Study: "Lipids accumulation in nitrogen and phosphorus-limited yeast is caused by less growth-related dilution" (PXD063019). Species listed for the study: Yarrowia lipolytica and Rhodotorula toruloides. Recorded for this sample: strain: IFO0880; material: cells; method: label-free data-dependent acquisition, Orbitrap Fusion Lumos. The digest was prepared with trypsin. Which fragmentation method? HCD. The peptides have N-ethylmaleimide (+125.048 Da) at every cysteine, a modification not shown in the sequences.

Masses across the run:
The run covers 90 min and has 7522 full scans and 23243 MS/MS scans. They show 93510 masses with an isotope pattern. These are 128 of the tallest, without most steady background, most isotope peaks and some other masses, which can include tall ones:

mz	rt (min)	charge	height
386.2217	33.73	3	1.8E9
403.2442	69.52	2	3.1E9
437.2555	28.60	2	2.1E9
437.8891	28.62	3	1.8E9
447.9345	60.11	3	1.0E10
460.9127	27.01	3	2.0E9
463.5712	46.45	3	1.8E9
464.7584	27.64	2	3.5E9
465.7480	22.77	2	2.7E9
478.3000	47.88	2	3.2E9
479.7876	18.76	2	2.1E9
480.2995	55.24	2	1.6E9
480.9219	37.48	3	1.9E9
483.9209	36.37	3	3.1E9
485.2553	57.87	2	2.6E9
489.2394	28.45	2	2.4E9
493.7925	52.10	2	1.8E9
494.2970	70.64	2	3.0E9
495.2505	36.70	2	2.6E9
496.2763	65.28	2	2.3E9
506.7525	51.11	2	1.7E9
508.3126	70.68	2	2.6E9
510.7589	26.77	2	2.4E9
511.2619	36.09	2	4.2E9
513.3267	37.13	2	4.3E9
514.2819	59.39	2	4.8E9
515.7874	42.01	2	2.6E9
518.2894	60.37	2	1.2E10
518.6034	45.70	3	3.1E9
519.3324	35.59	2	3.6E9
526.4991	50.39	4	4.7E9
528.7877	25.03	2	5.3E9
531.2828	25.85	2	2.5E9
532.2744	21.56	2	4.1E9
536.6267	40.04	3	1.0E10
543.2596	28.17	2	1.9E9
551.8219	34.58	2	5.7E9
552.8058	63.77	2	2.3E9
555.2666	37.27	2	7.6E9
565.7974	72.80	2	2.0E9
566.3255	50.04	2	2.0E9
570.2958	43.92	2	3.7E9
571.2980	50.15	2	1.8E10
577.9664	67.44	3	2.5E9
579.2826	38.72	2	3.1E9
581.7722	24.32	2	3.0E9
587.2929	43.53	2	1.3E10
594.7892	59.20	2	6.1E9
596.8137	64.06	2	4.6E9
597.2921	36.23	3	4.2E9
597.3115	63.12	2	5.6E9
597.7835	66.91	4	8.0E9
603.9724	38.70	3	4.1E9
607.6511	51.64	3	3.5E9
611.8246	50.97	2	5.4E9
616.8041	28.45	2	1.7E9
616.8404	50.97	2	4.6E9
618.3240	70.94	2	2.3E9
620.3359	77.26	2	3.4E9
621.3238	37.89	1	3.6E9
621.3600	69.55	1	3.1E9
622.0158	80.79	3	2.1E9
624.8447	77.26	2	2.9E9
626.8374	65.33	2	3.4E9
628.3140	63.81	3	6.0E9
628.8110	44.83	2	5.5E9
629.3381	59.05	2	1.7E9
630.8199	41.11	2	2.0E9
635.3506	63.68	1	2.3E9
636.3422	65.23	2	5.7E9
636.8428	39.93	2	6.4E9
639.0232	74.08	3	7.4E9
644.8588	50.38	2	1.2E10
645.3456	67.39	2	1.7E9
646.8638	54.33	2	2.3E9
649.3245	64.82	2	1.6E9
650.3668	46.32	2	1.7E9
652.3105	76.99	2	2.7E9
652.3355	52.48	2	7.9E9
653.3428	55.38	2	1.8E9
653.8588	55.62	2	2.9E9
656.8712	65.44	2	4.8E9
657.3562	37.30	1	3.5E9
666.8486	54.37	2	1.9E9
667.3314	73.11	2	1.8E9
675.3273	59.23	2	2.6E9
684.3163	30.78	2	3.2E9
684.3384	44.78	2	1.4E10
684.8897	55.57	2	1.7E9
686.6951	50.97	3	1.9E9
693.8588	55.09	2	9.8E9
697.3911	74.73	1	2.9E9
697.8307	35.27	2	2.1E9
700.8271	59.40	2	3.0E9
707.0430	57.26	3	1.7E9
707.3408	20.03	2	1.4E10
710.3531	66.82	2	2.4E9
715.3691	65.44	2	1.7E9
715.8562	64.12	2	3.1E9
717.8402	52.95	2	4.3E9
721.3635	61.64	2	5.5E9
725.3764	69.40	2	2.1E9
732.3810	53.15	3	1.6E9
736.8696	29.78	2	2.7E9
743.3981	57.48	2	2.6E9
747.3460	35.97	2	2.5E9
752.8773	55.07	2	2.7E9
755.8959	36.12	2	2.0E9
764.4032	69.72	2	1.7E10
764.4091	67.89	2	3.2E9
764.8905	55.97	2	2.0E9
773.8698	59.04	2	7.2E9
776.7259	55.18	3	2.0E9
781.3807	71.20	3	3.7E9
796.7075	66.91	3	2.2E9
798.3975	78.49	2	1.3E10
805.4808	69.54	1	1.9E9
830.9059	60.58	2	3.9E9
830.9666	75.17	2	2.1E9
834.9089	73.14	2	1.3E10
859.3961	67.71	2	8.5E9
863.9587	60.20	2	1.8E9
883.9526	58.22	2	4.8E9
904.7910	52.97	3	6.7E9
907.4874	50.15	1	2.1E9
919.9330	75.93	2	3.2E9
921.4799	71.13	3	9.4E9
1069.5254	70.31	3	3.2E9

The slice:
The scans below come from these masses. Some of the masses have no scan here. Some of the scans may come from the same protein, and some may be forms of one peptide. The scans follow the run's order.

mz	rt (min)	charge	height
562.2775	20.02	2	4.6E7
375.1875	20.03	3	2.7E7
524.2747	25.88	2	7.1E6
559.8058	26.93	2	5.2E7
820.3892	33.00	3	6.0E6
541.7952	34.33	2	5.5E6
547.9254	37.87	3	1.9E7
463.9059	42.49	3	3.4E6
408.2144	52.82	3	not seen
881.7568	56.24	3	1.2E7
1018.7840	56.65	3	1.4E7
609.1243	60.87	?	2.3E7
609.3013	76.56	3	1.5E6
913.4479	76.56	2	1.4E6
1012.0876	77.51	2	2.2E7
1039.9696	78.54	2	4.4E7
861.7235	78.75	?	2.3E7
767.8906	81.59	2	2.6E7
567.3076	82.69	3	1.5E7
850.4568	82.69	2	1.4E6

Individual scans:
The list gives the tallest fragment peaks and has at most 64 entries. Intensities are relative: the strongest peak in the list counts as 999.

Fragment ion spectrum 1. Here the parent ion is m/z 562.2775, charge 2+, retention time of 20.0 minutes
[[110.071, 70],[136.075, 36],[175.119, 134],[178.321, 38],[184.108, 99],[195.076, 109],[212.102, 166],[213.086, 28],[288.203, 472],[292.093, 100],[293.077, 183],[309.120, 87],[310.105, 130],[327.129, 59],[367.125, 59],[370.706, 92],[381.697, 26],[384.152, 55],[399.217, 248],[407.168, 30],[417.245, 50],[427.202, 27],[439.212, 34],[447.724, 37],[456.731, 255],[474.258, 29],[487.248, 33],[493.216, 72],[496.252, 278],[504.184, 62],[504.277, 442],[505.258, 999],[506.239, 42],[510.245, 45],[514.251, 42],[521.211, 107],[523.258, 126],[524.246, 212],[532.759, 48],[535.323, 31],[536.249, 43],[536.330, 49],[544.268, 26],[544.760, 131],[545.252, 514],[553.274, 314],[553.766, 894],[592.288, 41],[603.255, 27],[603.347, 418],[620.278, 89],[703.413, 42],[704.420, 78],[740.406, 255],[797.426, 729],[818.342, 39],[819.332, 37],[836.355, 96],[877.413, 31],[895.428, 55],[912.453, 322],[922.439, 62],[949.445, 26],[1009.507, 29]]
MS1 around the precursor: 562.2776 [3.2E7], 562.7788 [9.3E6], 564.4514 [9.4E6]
Match: NPDGHVSELR
ID confidence: near certain
From: BY PROTMAP: gi|472586646|gb|EMS24165.1| arrestin/PY protein 1 [Rhodosporidium toruloides NP11] gi|647398058|emb|CDR41665.1| RHTO0S06e03994g1_1 [Rhodosporidium toruloides] (FGENESH: predicted gene_3.343, A0A0K3CFP9)
What each peak is: imm. H 110.071 | y1 175.119 | a2 184.108 | b2-NH3 195.076 | b2 212.102 | internal-PD 213.086 | y2 288.203 | b3-H2O 309.120 | b3-NH3 310.105 | b3 327.129 | b4-NH3 367.125 | y6++ 370.706 | b4 384.152 | y7++ 399.217 | internal-PDGH 407.168 | y3 417.245 | y8-H2O++ 447.724 | y8++ 456.731 | y4-NH3 487.248 | a5 493.216 | y9-H2O++ 496.252 | b5-NH3 504.184 | y4 504.277 | y9++ 505.258 | internal-PDGHV 506.239 | b5 521.211 | precursor-H2O++ 553.274 | precursor-NH3++ 553.766 | a6 592.288 | b6-NH3 603.255 | y5 603.347 | b6 620.278 | y6 740.406 | y7 797.426 | b8-H2O 818.342 | b8-NH3 819.332 | b8 836.355 | y8-NH3 895.428 | y8 912.453 | b9 949.445 | y9 1009.507

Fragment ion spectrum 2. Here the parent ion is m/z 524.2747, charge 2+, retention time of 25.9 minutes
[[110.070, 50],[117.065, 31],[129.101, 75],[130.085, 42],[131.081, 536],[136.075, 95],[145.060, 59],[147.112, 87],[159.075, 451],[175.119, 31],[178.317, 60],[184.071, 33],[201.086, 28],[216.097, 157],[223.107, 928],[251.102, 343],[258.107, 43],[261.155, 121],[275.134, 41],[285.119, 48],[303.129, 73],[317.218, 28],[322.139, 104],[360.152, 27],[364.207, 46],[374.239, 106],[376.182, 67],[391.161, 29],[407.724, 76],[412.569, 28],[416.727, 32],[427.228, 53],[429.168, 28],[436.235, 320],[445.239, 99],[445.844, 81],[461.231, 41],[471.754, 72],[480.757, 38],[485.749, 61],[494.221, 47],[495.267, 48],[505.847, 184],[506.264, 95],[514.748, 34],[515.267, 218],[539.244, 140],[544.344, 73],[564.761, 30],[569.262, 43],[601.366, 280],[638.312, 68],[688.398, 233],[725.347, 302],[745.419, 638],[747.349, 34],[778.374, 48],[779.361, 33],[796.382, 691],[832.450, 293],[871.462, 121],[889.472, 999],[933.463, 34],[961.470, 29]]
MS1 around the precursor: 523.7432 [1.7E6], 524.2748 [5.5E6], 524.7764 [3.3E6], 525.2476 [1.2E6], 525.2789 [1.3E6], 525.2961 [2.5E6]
Match: SAGSGSGGIGGIK
ID confidence: near certain
From: DNA mismatch repair protein (FGENESH: predicted gene_2.288, A0A0K3C8R2)
What each peak is: internal-GS-CO 117.065 | y1-H2O 129.101 | y1-NH3 130.085 | a2 131.081 | internal-GS 145.060 | y1 147.112 | b2 159.075 | b3 216.097 | a4 275.134 | b4-H2O 285.119 | b4 303.129 | y3 317.218 | b5 360.152 | y9-H2O++ 364.207 | y4 374.239 | y10-H2O++ 407.724 | y10++ 416.727 | b6-H2O 429.168 | y11-H2O++ 436.235 | y11++ 445.239 | y12-H2O++ 471.754 | y12++ 480.757 | precursor-H2O++ 515.267 | y6 544.344 | y7 601.366 | y8 688.398 | y9 745.419 | y10 832.450 | y11-H2O 871.462 | y11 889.472

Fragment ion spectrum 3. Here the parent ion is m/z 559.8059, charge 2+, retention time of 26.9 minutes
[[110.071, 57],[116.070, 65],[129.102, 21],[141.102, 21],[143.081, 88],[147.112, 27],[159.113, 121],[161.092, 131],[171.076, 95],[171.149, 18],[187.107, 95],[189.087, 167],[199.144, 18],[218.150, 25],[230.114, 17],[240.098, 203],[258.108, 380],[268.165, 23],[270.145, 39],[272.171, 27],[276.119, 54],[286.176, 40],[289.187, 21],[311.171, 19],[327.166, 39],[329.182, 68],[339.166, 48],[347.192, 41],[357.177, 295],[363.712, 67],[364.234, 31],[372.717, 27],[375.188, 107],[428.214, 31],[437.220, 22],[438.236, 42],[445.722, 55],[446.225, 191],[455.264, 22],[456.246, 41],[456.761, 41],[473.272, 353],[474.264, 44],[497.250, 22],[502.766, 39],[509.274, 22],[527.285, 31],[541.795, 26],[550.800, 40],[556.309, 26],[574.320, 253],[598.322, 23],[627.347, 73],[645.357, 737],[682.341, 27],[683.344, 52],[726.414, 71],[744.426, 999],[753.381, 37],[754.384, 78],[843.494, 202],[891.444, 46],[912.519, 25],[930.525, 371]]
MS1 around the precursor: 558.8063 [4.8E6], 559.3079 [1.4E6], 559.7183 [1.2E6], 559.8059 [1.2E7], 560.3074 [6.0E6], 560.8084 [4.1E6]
Match: STSVVATPSAAK
ID confidence: near certain
From: BZIP domain-containing protein (FGENESH: predicted gene_5.307, A0A0K3CI61)
What each peak is: y1-H2O 129.102 | internal-AA 143.081 | y1 147.112 | internal-SV-CO 159.113 | a2 161.092 | b2-H2O 171.076 | internal-VV-CO 171.149 | internal-SV 187.107 | b2 189.087 | internal-VV 199.144 | y2 218.150 | internal-SAA 230.114 | b3-H2O 258.108 | internal-SVV-H2O 268.165 | internal-ATP 270.145 | b3 276.119 | internal-SVV 286.176 | y3 289.187 | internal-PSAA 327.166 | a4 347.192 | b4-H2O 357.177 | y8-H2O++ 363.712 | y8++ 372.717 | b4 375.188 | y5-H2O 455.264 | b5-H2O 456.246 | y10-H2O++ 456.761 | y5 473.272 | b6-H2O 527.285 | precursor-H2O++ 550.800 | y6-H2O 556.309 | y6 574.320 | y7-H2O 627.347 | y7 645.357 | y8-H2O 726.414 | y8 744.426 | y9 843.494 | y10-H2O 912.519 | y10 930.525

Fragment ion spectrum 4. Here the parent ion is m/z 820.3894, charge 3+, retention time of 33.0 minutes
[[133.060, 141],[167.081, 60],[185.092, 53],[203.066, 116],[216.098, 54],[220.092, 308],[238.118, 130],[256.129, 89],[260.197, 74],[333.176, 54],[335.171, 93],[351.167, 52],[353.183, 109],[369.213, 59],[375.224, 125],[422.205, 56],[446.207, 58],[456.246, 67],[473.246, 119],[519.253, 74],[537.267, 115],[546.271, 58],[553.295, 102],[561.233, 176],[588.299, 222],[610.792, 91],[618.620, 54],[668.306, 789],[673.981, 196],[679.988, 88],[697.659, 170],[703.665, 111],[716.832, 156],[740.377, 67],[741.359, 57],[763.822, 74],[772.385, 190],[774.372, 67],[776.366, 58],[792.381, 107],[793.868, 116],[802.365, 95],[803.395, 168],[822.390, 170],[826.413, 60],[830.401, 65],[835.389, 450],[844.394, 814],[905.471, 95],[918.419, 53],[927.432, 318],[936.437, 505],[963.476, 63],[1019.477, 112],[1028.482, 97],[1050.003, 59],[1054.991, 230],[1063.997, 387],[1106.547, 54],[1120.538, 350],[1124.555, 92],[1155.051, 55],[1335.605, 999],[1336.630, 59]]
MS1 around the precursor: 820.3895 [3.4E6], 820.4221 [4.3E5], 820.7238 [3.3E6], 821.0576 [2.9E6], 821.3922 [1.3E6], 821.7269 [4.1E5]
Match: RGSTAPQQHQEDPPGTPSPSALSN
ID confidence: near certain
From: BY PROTMAP: gi|472586646|gb|EMS24165.1| arrestin/PY protein 1 [Rhodosporidium toruloides NP11] gi|647398058|emb|CDR41665.1| RHTO0S06e03994g1_1 [Rhodosporidium toruloides] (FGENESH: predicted gene_3.343, A0A0K3CFP9)
What each peak is: y1 133.060 | internal-PS-H2O 167.081 | internal-PS 185.092 | y2-NH3 203.066 | y2 220.092 | internal-PGT-H2O 238.118 | internal-PGT 256.129 | y3 333.176 | internal-PPGT 353.183 | internal-PSAL 369.213 | internal-PSALS 456.246 | b5 473.246 | b10-H2O++ 537.267 | b10++ 546.271 | internal-PSPSAL 553.295 | y6 588.299 | b11++ 610.792 | b12++ 668.306 | b13++ 716.832 | y8 772.385 | b15++ 793.868 | b8 826.413 | b16-H2O++ 835.389 | b16++ 844.394 | b18-H2O++ 927.432 | b18++ 936.437 | b9 963.476 | b20-H2O++ 1019.477 | b20++ 1028.482 | b21-H2O++ 1054.991 | b21++ 1063.997 | y12-H2O 1106.547 | b22++ 1120.538 | y12 1124.555 | b23-H2O++ 1155.051 | b12 1335.605

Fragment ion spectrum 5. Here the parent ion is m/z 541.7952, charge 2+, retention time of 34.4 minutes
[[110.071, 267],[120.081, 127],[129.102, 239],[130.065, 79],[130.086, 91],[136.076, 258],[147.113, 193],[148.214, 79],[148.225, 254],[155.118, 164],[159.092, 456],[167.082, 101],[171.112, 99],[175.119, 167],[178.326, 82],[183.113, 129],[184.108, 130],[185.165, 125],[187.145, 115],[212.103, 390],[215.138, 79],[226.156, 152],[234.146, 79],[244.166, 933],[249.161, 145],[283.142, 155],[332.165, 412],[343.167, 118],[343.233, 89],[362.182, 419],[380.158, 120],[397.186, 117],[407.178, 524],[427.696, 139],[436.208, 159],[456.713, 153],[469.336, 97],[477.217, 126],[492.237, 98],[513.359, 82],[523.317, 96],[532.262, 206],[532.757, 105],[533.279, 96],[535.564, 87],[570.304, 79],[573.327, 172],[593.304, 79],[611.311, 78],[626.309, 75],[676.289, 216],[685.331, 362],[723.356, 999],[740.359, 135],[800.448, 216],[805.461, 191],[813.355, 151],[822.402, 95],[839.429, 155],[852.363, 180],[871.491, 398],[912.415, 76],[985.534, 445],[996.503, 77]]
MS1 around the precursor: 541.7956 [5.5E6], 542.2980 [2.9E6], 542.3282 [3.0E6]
Match: unknown

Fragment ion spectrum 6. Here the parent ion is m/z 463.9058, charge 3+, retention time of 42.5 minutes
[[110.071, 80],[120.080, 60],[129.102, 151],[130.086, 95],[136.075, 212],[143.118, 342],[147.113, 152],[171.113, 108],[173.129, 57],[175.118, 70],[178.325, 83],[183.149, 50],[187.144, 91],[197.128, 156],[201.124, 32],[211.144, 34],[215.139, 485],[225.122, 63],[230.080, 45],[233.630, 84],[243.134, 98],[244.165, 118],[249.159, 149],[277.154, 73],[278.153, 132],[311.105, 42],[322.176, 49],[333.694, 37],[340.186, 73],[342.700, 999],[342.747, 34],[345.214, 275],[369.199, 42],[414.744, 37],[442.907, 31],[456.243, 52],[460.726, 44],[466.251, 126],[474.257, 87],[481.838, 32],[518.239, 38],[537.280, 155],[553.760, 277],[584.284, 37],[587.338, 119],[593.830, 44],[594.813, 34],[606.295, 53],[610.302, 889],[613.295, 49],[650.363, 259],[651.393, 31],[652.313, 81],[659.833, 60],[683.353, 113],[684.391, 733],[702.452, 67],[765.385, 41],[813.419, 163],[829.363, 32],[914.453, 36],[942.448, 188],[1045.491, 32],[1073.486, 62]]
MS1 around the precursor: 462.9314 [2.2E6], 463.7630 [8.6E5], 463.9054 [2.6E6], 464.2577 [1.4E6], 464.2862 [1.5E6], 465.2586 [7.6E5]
Match: AVLADRDLEEMK
ID confidence: near certain
From: Mitochondrial import inner membrane translocase subunit TIM54 (FGENESH: predicted gene_7.435, A0A0K3CEP4)
What each peak is: y1-H2O 129.102 | y1-NH3 130.086 | a2 143.118 | y1 147.113 | b2 171.113 | y2 278.153 | y7++ 460.726 | y8++ 518.239 | y9++ 553.760 | y10++ 610.302 | b11-H2O++ 613.295 | y11++ 659.833

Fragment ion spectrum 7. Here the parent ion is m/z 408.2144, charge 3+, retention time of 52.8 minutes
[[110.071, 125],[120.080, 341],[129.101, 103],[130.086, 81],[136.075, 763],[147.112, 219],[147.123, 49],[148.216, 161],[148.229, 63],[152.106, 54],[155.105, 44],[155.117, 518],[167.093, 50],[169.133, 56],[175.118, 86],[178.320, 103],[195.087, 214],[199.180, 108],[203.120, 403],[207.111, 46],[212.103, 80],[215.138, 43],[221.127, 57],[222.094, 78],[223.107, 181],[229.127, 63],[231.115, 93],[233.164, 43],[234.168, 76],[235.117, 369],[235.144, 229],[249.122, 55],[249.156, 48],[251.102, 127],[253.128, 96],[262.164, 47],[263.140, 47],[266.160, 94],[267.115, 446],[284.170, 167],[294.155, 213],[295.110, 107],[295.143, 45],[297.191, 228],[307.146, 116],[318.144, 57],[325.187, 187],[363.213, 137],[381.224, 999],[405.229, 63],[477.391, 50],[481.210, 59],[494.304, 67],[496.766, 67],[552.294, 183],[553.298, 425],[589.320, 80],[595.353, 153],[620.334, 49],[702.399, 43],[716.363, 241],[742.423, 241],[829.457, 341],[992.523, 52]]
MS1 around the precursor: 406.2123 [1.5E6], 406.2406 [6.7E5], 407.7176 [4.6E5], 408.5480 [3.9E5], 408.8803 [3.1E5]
Match: VMYSFTIPHK
ID confidence: near certain
From: BY PROTMAP: gi|472586646|gb|EMS24165.1| arrestin/PY protein 1 [Rhodosporidium toruloides NP11] gi|647398058|emb|CDR41665.1| RHTO0S06e03994g1_1 [Rhodosporidium toruloides] (FGENESH: predicted gene_3.343, A0A0K3CFP9)
What each peak is: imm. H 110.071 | imm. F 120.080 | y1-H2O 129.101 | y1-NH3 130.086 | imm. Y 136.075 | y1 147.112 | a2 203.120 | internal-TI 215.138 | internal-FT-CO 221.127 | internal-YS-CO 223.107 | b2 231.115 | internal-PH 235.117 | internal-FT 249.122 | internal-YS 251.102 | y2-H2O 266.160 | internal-MY-CO 267.115 | y2 284.170 | internal-MY 295.110 | y3-H2O 363.213 | y3 381.224 | b4 481.210 | y4 494.304 | y8++ 496.766 | y5 595.353 | y6 742.423 | y7 829.457 | y8 992.523

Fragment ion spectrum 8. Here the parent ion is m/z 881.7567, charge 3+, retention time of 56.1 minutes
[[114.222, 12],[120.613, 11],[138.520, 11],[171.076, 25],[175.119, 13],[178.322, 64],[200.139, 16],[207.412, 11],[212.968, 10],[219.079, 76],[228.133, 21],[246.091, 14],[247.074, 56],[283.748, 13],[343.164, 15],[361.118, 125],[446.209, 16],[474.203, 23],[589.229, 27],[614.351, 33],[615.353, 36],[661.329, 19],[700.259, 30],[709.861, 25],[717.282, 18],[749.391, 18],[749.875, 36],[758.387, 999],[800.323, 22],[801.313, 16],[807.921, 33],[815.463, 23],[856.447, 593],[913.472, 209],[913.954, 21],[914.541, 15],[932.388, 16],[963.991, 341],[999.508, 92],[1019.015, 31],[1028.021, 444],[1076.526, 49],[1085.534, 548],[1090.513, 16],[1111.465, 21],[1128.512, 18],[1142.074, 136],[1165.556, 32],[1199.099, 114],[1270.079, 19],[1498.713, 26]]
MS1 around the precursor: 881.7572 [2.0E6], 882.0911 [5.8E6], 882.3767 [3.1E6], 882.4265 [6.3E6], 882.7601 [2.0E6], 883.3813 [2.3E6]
Match: DMNLDGATNPVPPRPTFGSTGQQSR
ID confidence: near certain
From: BY PROTMAP: gi|647396024|emb|CDR38046.1| RHTO0S03e02322g1_1 [Rhodosporidium toruloides] (FGENESH: predicted gene_8.126, A0A0K3CIV1)
What each peak is: y1 175.119 | internal-NL-CO 200.139 | a2 219.079 | internal-NL 228.133 | internal-MN 246.091 | b2 247.074 | b3 361.118 | a4 446.209 | b4 474.203 | b5 589.229 | y12++ 661.329 | b7-NH3 700.259 | y13++ 709.861 | b7 717.282 | y14-NH3++ 749.875 | y14++ 758.387 | b8-H2O 800.323 | b8-NH3 801.313 | y15++ 807.921 | y16++ 856.447 | y17++ 913.472 | y18++ 963.991 | y19++ 999.508 | y20-H2O++ 1019.015 | y20++ 1028.021 | y21-H2O++ 1076.526 | y21++ 1085.534 | b11-NH3 1111.465 | y22++ 1142.074 | y11 1165.556 | y23++ 1199.099

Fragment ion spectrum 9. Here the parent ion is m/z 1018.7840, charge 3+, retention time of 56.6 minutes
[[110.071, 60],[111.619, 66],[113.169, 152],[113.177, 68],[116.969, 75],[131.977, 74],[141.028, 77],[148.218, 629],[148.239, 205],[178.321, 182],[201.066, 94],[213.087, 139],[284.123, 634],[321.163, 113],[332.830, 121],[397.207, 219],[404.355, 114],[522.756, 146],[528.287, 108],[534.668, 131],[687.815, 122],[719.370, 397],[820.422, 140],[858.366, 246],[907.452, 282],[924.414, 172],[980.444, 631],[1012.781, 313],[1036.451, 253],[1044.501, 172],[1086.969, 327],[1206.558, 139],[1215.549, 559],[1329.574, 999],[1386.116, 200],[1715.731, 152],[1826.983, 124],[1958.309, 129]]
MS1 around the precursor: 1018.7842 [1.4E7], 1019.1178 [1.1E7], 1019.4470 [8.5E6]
Match: DPALCGSLTCKPEDDSQHSTPASTTSR
ID confidence: very likely
From: BZIP domain-containing protein (FGENESH: predicted gene_5.307, A0A0K3CI61)
What each peak is: imm. H 110.071 | b2 213.087 | b3 284.123 | b4 397.207 | y10++ 522.756 | y13++ 687.815 | y7 719.370 | y8 820.422 | y16++ 858.366 | y9 907.452 | y24+++ 924.414 | y26+++ 980.444 | precursor-H2O+++ 1012.781 | y18++ 1036.451 | y10 1044.501 | y19++ 1086.969 | y22-H2O++ 1206.558 | y22++ 1215.549 | y23++ 1329.574 | y24++ 1386.116 | y16 1715.731

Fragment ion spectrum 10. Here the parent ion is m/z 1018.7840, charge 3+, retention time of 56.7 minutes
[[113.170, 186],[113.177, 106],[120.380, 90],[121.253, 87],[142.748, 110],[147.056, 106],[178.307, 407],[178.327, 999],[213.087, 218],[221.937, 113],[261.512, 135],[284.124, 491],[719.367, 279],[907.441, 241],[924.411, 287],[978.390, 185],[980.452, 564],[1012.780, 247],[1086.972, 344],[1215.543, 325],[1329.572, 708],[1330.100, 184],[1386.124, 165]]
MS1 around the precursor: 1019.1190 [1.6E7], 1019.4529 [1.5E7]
Same precursor as scan 9 and at about the same time. Recurring here: that scan's b3, y7, y9, y19++, y22++, y23++, y24++ and y24+++.
Match: DPALCGSLTCKPEDDSQHSTPASTTSR
ID confidence: very likely
From: BZIP domain-containing protein (FGENESH: predicted gene_5.307, A0A0K3CI61)
What each peak is: b2 213.087 | b3 284.124 | y7 719.367 | y9 907.441 | y24+++ 924.411 | precursor-H2O+++ 1012.780 | y19++ 1086.972 | y22++ 1215.543 | y23++ 1329.572 | y24++ 1386.124

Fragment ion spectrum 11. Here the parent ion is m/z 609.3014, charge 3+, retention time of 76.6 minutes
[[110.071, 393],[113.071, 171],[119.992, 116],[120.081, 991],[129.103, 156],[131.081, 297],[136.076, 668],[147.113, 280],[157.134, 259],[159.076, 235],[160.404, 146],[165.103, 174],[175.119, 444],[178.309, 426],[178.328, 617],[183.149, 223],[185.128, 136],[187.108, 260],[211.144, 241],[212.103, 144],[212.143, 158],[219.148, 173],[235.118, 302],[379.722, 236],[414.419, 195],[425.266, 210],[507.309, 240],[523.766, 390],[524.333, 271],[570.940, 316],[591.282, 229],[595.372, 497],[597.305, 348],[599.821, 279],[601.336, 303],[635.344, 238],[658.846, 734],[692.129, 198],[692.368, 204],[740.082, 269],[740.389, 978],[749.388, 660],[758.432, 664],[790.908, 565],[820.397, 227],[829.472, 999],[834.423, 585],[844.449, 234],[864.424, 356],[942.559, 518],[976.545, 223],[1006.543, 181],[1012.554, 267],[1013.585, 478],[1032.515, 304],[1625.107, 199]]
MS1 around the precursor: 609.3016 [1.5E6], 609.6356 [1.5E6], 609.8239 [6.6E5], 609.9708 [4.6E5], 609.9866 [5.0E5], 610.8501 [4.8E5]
Match: GTSTYDGMAIAYAVLHR
ID confidence: near certain
From: DNA mismatch repair protein (FGENESH: predicted gene_2.288, A0A0K3C8R2)
What each peak is: imm. H 110.071 | a2 131.081 | imm. Y 136.076 | internal-AI-CO 157.134 | b2 159.076 | y1 175.119 | internal-AI 185.128 | y6++ 379.722 | y3 425.266 | y4-NH3 507.309 | y4 524.333 | y5 595.372 | y11++ 601.336 | y12++ 658.846 | y13++ 740.389 | y6 758.432 | y14++ 790.908 | y7 829.472 | y15++ 834.423 | y8 942.559 | y9 1013.585

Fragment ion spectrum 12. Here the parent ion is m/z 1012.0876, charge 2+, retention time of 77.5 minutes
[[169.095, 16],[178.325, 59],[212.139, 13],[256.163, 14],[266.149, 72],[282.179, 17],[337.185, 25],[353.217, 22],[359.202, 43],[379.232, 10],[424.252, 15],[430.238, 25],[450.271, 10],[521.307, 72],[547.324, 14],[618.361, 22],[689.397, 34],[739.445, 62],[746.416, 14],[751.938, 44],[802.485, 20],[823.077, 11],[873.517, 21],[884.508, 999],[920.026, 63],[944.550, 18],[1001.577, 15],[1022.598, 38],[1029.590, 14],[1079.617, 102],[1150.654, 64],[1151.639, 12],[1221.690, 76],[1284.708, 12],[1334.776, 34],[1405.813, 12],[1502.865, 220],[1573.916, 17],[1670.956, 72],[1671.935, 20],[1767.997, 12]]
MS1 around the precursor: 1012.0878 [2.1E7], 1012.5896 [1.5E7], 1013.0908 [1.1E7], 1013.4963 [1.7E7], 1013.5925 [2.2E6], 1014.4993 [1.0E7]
Match: LAAPPAPALAAGPSVPVLAPSR
ID confidence: near certain
From: BZIP domain-containing protein (FGENESH: predicted gene_5.307, A0A0K3CI61)
What each peak is: internal-AP 169.095 | b3 256.163 | internal-APP 266.149 | internal-PAL 282.179 | internal-AAPP 337.185 | b4 353.217 | y3 359.202 | internal-PALAA 424.252 | y4 430.238 | b5 450.271 | b6 521.307 | internal-PPAPAL 547.324 | b7 618.361 | b8 689.397 | y7 739.445 | y16++ 751.938 | b9 802.485 | b10 873.517 | y19++ 884.508 | y20++ 920.026 | b11 944.550 | b12 1001.577 | y10 1022.598 | y11 1079.617 | y12 1150.654 | y13 1221.690 | y14 1334.776 | y15 1405.813 | y16 1502.865 | y17 1573.916 | y18 1670.956 | y19 1767.997

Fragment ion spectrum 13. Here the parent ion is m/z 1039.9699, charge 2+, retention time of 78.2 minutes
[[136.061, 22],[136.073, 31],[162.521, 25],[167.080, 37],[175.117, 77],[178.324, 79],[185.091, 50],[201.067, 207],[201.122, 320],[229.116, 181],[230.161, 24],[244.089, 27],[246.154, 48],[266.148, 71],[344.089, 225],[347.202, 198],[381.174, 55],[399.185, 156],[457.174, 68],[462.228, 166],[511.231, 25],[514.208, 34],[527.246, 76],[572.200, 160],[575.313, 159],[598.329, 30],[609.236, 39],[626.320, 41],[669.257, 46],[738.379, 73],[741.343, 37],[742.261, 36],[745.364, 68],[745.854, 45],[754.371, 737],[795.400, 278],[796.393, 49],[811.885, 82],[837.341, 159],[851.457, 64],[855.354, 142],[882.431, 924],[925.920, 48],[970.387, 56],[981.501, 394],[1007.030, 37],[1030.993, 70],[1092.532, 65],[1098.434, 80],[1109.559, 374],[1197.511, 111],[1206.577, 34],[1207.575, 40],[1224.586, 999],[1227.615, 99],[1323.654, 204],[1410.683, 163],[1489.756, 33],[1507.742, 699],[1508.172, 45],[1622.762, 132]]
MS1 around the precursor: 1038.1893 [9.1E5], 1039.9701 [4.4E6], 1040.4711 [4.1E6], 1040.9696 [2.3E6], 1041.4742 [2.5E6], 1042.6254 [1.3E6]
Match: DLCDPSVDQVSGYLDTAR
ID confidence: near certain
From: carboxypeptidase C (AAT19DRAFT_9028, A0A2T0AJ22)
What each peak is: internal-PS-H2O 167.080 | y1 175.117 | internal-PS 185.091 | a2 201.122 | b2 229.116 | y2 246.154 | internal-CD 344.089 | y3 347.202 | internal-DPSV 399.185 | b3 457.174 | y4 462.228 | internal-PSVDQ 527.246 | b4 572.200 | y5 575.313 | b5 669.257 | y6 738.379 | y14-H2O++ 745.364 | y14-NH3++ 745.854 | y14++ 754.371 | y7 795.400 | y15++ 811.885 | b7-H2O 837.341 | b7 855.354 | y8 882.431 | y16++ 925.920 | b8 970.387 | y9 981.501 | y10-NH3 1092.532 | b9 1098.434 | y10 1109.559 | b10 1197.511 | y11-H2O 1206.577 | y11-NH3 1207.575 | y11 1224.586 | y12 1323.654 | y13 1410.683 | y14 1507.742 | y15 1622.762

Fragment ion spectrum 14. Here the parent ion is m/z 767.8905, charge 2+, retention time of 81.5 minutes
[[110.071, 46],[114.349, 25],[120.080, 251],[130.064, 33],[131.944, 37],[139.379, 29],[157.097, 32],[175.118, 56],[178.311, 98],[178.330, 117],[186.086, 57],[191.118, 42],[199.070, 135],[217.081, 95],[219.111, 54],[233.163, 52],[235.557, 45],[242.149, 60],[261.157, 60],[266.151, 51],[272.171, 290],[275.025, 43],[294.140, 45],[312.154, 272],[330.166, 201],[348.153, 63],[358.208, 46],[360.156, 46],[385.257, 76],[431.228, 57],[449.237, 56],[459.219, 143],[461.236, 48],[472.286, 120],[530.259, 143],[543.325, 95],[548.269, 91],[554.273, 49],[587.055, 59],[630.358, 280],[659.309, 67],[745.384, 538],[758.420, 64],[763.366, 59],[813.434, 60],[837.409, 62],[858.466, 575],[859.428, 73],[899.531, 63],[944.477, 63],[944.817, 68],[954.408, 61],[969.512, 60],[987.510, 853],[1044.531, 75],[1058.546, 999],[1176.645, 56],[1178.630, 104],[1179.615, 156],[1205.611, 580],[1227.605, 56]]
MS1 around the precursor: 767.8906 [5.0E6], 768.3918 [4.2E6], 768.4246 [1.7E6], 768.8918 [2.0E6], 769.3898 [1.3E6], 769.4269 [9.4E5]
Match: ESLFAELDSASLPR
ID confidence: near certain
From: Nonribosomal peptide synthetase 4 (FGENESH: predicted gene_4.84, A0A0K3CCY9)
What each peak is: imm. F 120.080 | y1 175.118 | internal-FA-CO 191.118 | b2-H2O 199.070 | b2 217.081 | internal-FA 219.111 | internal-LF-CO 233.163 | internal-LF 261.157 | y2 272.171 | b3-H2O 312.154 | b3 330.166 | internal-FAE 348.153 | y3 385.257 | b4-H2O 459.219 | internal-LFAE 461.236 | y4 472.286 | b5-H2O 530.259 | y5 543.325 | b5 548.269 | y6 630.358 | b6-H2O 659.309 | y7 745.384 | y8 858.466 | y9 987.510 | y10 1058.546 | y11 1205.611

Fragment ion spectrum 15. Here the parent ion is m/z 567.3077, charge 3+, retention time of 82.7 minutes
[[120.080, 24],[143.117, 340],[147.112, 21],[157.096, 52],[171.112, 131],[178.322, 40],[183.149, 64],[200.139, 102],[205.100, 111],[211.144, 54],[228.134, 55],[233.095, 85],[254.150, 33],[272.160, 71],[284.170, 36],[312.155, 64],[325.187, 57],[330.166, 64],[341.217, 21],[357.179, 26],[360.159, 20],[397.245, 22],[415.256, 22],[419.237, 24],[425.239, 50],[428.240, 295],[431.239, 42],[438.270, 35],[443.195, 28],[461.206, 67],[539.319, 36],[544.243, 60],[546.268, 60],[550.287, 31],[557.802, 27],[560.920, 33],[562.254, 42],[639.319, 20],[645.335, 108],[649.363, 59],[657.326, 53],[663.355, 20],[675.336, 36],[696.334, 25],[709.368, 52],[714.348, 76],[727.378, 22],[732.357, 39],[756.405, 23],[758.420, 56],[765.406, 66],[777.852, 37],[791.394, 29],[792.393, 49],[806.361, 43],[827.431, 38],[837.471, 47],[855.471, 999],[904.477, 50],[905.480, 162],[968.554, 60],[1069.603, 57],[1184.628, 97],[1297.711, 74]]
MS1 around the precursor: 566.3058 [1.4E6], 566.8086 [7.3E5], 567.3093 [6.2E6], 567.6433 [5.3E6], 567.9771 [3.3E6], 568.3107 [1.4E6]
Match: AVTMLDTIPIVDFHK
ID confidence: near certain
From: FGENESH: predicted gene_8.28 protein (FGENESH: predicted gene_8.28, A0A0K3CI63)
What each peak is: imm. F 120.080 | a2 143.117 | y1 147.112 | b2 171.112 | internal-IP-CO 183.149 | internal-TM-CO 205.100 | internal-IP 211.144 | internal-TM 233.095 | b3-H2O 254.150 | b3 272.160 | y2 284.170 | internal-LDT-H2O 312.155 | internal-LDT 330.166 | internal-MLD 360.159 | y7-H2O++ 419.237 | internal-PIVD 425.239 | y7++ 428.240 | y3 431.239 | internal-TMLD 461.206 | y4 546.268 | y5 645.335 | y11++ 649.363 | internal-PIVDFH 709.368 | b7-H2O 714.348 | b7 732.357 | y13-H2O++ 756.405 | y6 758.420 | y13++ 765.406 | b8-H2O 827.431 | y7 855.471 | y8 968.554 | y9 1069.603 | y10 1184.628 | y11 1297.711

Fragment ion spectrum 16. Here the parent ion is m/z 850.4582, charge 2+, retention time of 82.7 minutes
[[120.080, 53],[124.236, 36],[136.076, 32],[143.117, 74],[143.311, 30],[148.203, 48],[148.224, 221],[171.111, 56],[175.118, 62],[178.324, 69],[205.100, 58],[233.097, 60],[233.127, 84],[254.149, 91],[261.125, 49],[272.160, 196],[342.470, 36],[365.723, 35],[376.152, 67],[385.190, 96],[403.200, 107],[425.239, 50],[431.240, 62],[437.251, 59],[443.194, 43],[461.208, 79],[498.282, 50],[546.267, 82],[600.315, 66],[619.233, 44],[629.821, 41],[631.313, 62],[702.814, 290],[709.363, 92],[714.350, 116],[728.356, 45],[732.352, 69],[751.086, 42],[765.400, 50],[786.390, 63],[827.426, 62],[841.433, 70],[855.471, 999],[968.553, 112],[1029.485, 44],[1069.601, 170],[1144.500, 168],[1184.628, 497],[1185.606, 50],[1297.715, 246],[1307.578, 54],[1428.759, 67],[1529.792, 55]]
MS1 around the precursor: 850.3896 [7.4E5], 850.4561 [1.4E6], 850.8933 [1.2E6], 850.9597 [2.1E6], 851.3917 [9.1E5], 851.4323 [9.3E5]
The same neutral mass as scan 15, in a different charge state and at about the same time. Recurring here: that scan's y3, y4, y7, y8, y9, y10, y11 and y13++.
Match: AVTMLDTIPIVDFHK
ID confidence: near certain
From: FGENESH: predicted gene_8.28 protein (FGENESH: predicted gene_8.28, A0A0K3CI63)
What each peak is: imm. F 120.080 | a2 143.117 | b2 171.111 | internal-TM-CO 205.100 | internal-TM 233.097 | b3-H2O 254.149 | b3 272.160 | b4-H2O 385.190 | b4 403.200 | internal-PIVD 425.239 | y3 431.240 | internal-TMLD 461.208 | b5-H2O 498.282 | y4 546.267 | b6 631.313 | internal-PIVDFH 709.363 | b7-H2O 714.350 | b7 732.352 | y13++ 765.400 | b8-H2O 827.426 | y7 855.471 | y8 968.553 | y9 1069.601 | y10 1184.628 | y11 1297.715 | y12 1428.759 | y13 1529.792

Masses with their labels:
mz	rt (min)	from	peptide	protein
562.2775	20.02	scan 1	NPDGHVSELR	BY PROTMAP: gi|472586646|gb|EMS24165.1| arrestin/PY protein 1 [Rhodosporidium toruloides NP11] gi|647398058|emb|CDR41665.1| RHTO0S06e03994g1_1 [Rhodosporidium toruloides] (A0A0K3CFP9)
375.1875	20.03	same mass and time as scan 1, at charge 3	NPDGHVSELR	BY PROTMAP: gi|472586646|gb|EMS24165.1| arrestin/PY protein 1 [Rhodosporidium toruloides NP11] gi|647398058|emb|CDR41665.1| RHTO0S06e03994g1_1 [Rhodosporidium toruloides] (A0A0K3CFP9)
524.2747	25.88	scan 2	SAGSGSGGIGGIK	DNA mismatch repair protein (A0A0K3C8R2)
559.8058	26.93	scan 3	STSVVATPSAAK	BZIP domain-containing protein (A0A0K3CI61)
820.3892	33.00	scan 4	RGSTAPQQHQEDPPGTPSPSALSN	BY PROTMAP: gi|472586646|gb|EMS24165.1| arrestin/PY protein 1 [Rhodosporidium toruloides NP11] gi|647398058|emb|CDR41665.1| RHTO0S06e03994g1_1 [Rhodosporidium toruloides] (A0A0K3CFP9)
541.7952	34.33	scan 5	no label	-
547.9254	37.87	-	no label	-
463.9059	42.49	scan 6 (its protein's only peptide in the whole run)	AVLADRDLEEMK	Mitochondrial import inner membrane translocase subunit TIM54 (A0A0K3CEP4) (rests on one peptide)
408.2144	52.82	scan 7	VMYSFTIPHK	BY PROTMAP: gi|472586646|gb|EMS24165.1| arrestin/PY protein 1 [Rhodosporidium toruloides NP11] gi|647398058|emb|CDR41665.1| RHTO0S06e03994g1_1 [Rhodosporidium toruloides] (A0A0K3CFP9)
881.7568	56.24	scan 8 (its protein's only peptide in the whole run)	DMNLDGATNPVPPRPTFGSTGQQSR	BY PROTMAP: gi|647396024|emb|CDR38046.1| RHTO0S03e02322g1_1 [Rhodosporidium toruloides] (A0A0K3CIV1) (rests on one peptide)
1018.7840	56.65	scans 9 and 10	DPALCGSLTCKPEDDSQHSTPASTTSR	BZIP domain-containing protein (A0A0K3CI61)
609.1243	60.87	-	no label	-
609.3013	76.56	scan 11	GTSTYDGMAIAYAVLHR	DNA mismatch repair protein (A0A0K3C8R2)
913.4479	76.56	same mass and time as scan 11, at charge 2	GTSTYDGMAIAYAVLHR	DNA mismatch repair protein (A0A0K3C8R2)
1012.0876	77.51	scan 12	LAAPPAPALAAGPSVPVLAPSR	BZIP domain-containing protein (A0A0K3CI61)
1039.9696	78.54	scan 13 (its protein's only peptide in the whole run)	DLCDPSVDQVSGYLDTAR	carboxypeptidase C (A0A2T0AJ22) (rests on one peptide)
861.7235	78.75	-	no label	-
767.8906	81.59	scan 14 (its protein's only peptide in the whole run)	ESLFAELDSASLPR	Nonribosomal peptide synthetase 4 (A0A0K3CCY9) (rests on one peptide)
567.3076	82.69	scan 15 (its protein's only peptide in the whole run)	AVTMLDTIPIVDFHK	FGENESH: predicted gene_8.28 protein (A0A0K3CI63) (rests on one peptide)
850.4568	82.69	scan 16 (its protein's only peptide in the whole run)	AVTMLDTIPIVDFHK	FGENESH: predicted gene_8.28 protein (A0A0K3CI63) (rests on one peptide)

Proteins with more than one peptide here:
- Scans 1, 4 and 7: 3 peptides of BY PROTMAP: gi|472586646|gb|EMS24165.1| arrestin/PY protein 1 [Rhodosporidium toruloides NP11] gi|647398058|emb|CDR41665.1| RHTO0S06e03994g1_1 [Rhodosporidium toruloides] (FGENESH: predicted gene_3.343, A0A0K3CFP9). These scans cover residues 184-193, 394-403 and 682-705 of its 915 residues.
- Scans 2 and 11: 2 peptides of DNA mismatch repair protein (FGENESH: predicted gene_2.288, A0A0K3C8R2). These scans cover residues 263-275 and 1087-1103 of its 1245 residues.
- Scans 3, 9, 10 and 12: 3 peptides of BZIP domain-containing protein (FGENESH: predicted gene_5.307, A0A0K3CI61). These scans cover residues 5-26, 326-337 and 411-437 of its 550 residues.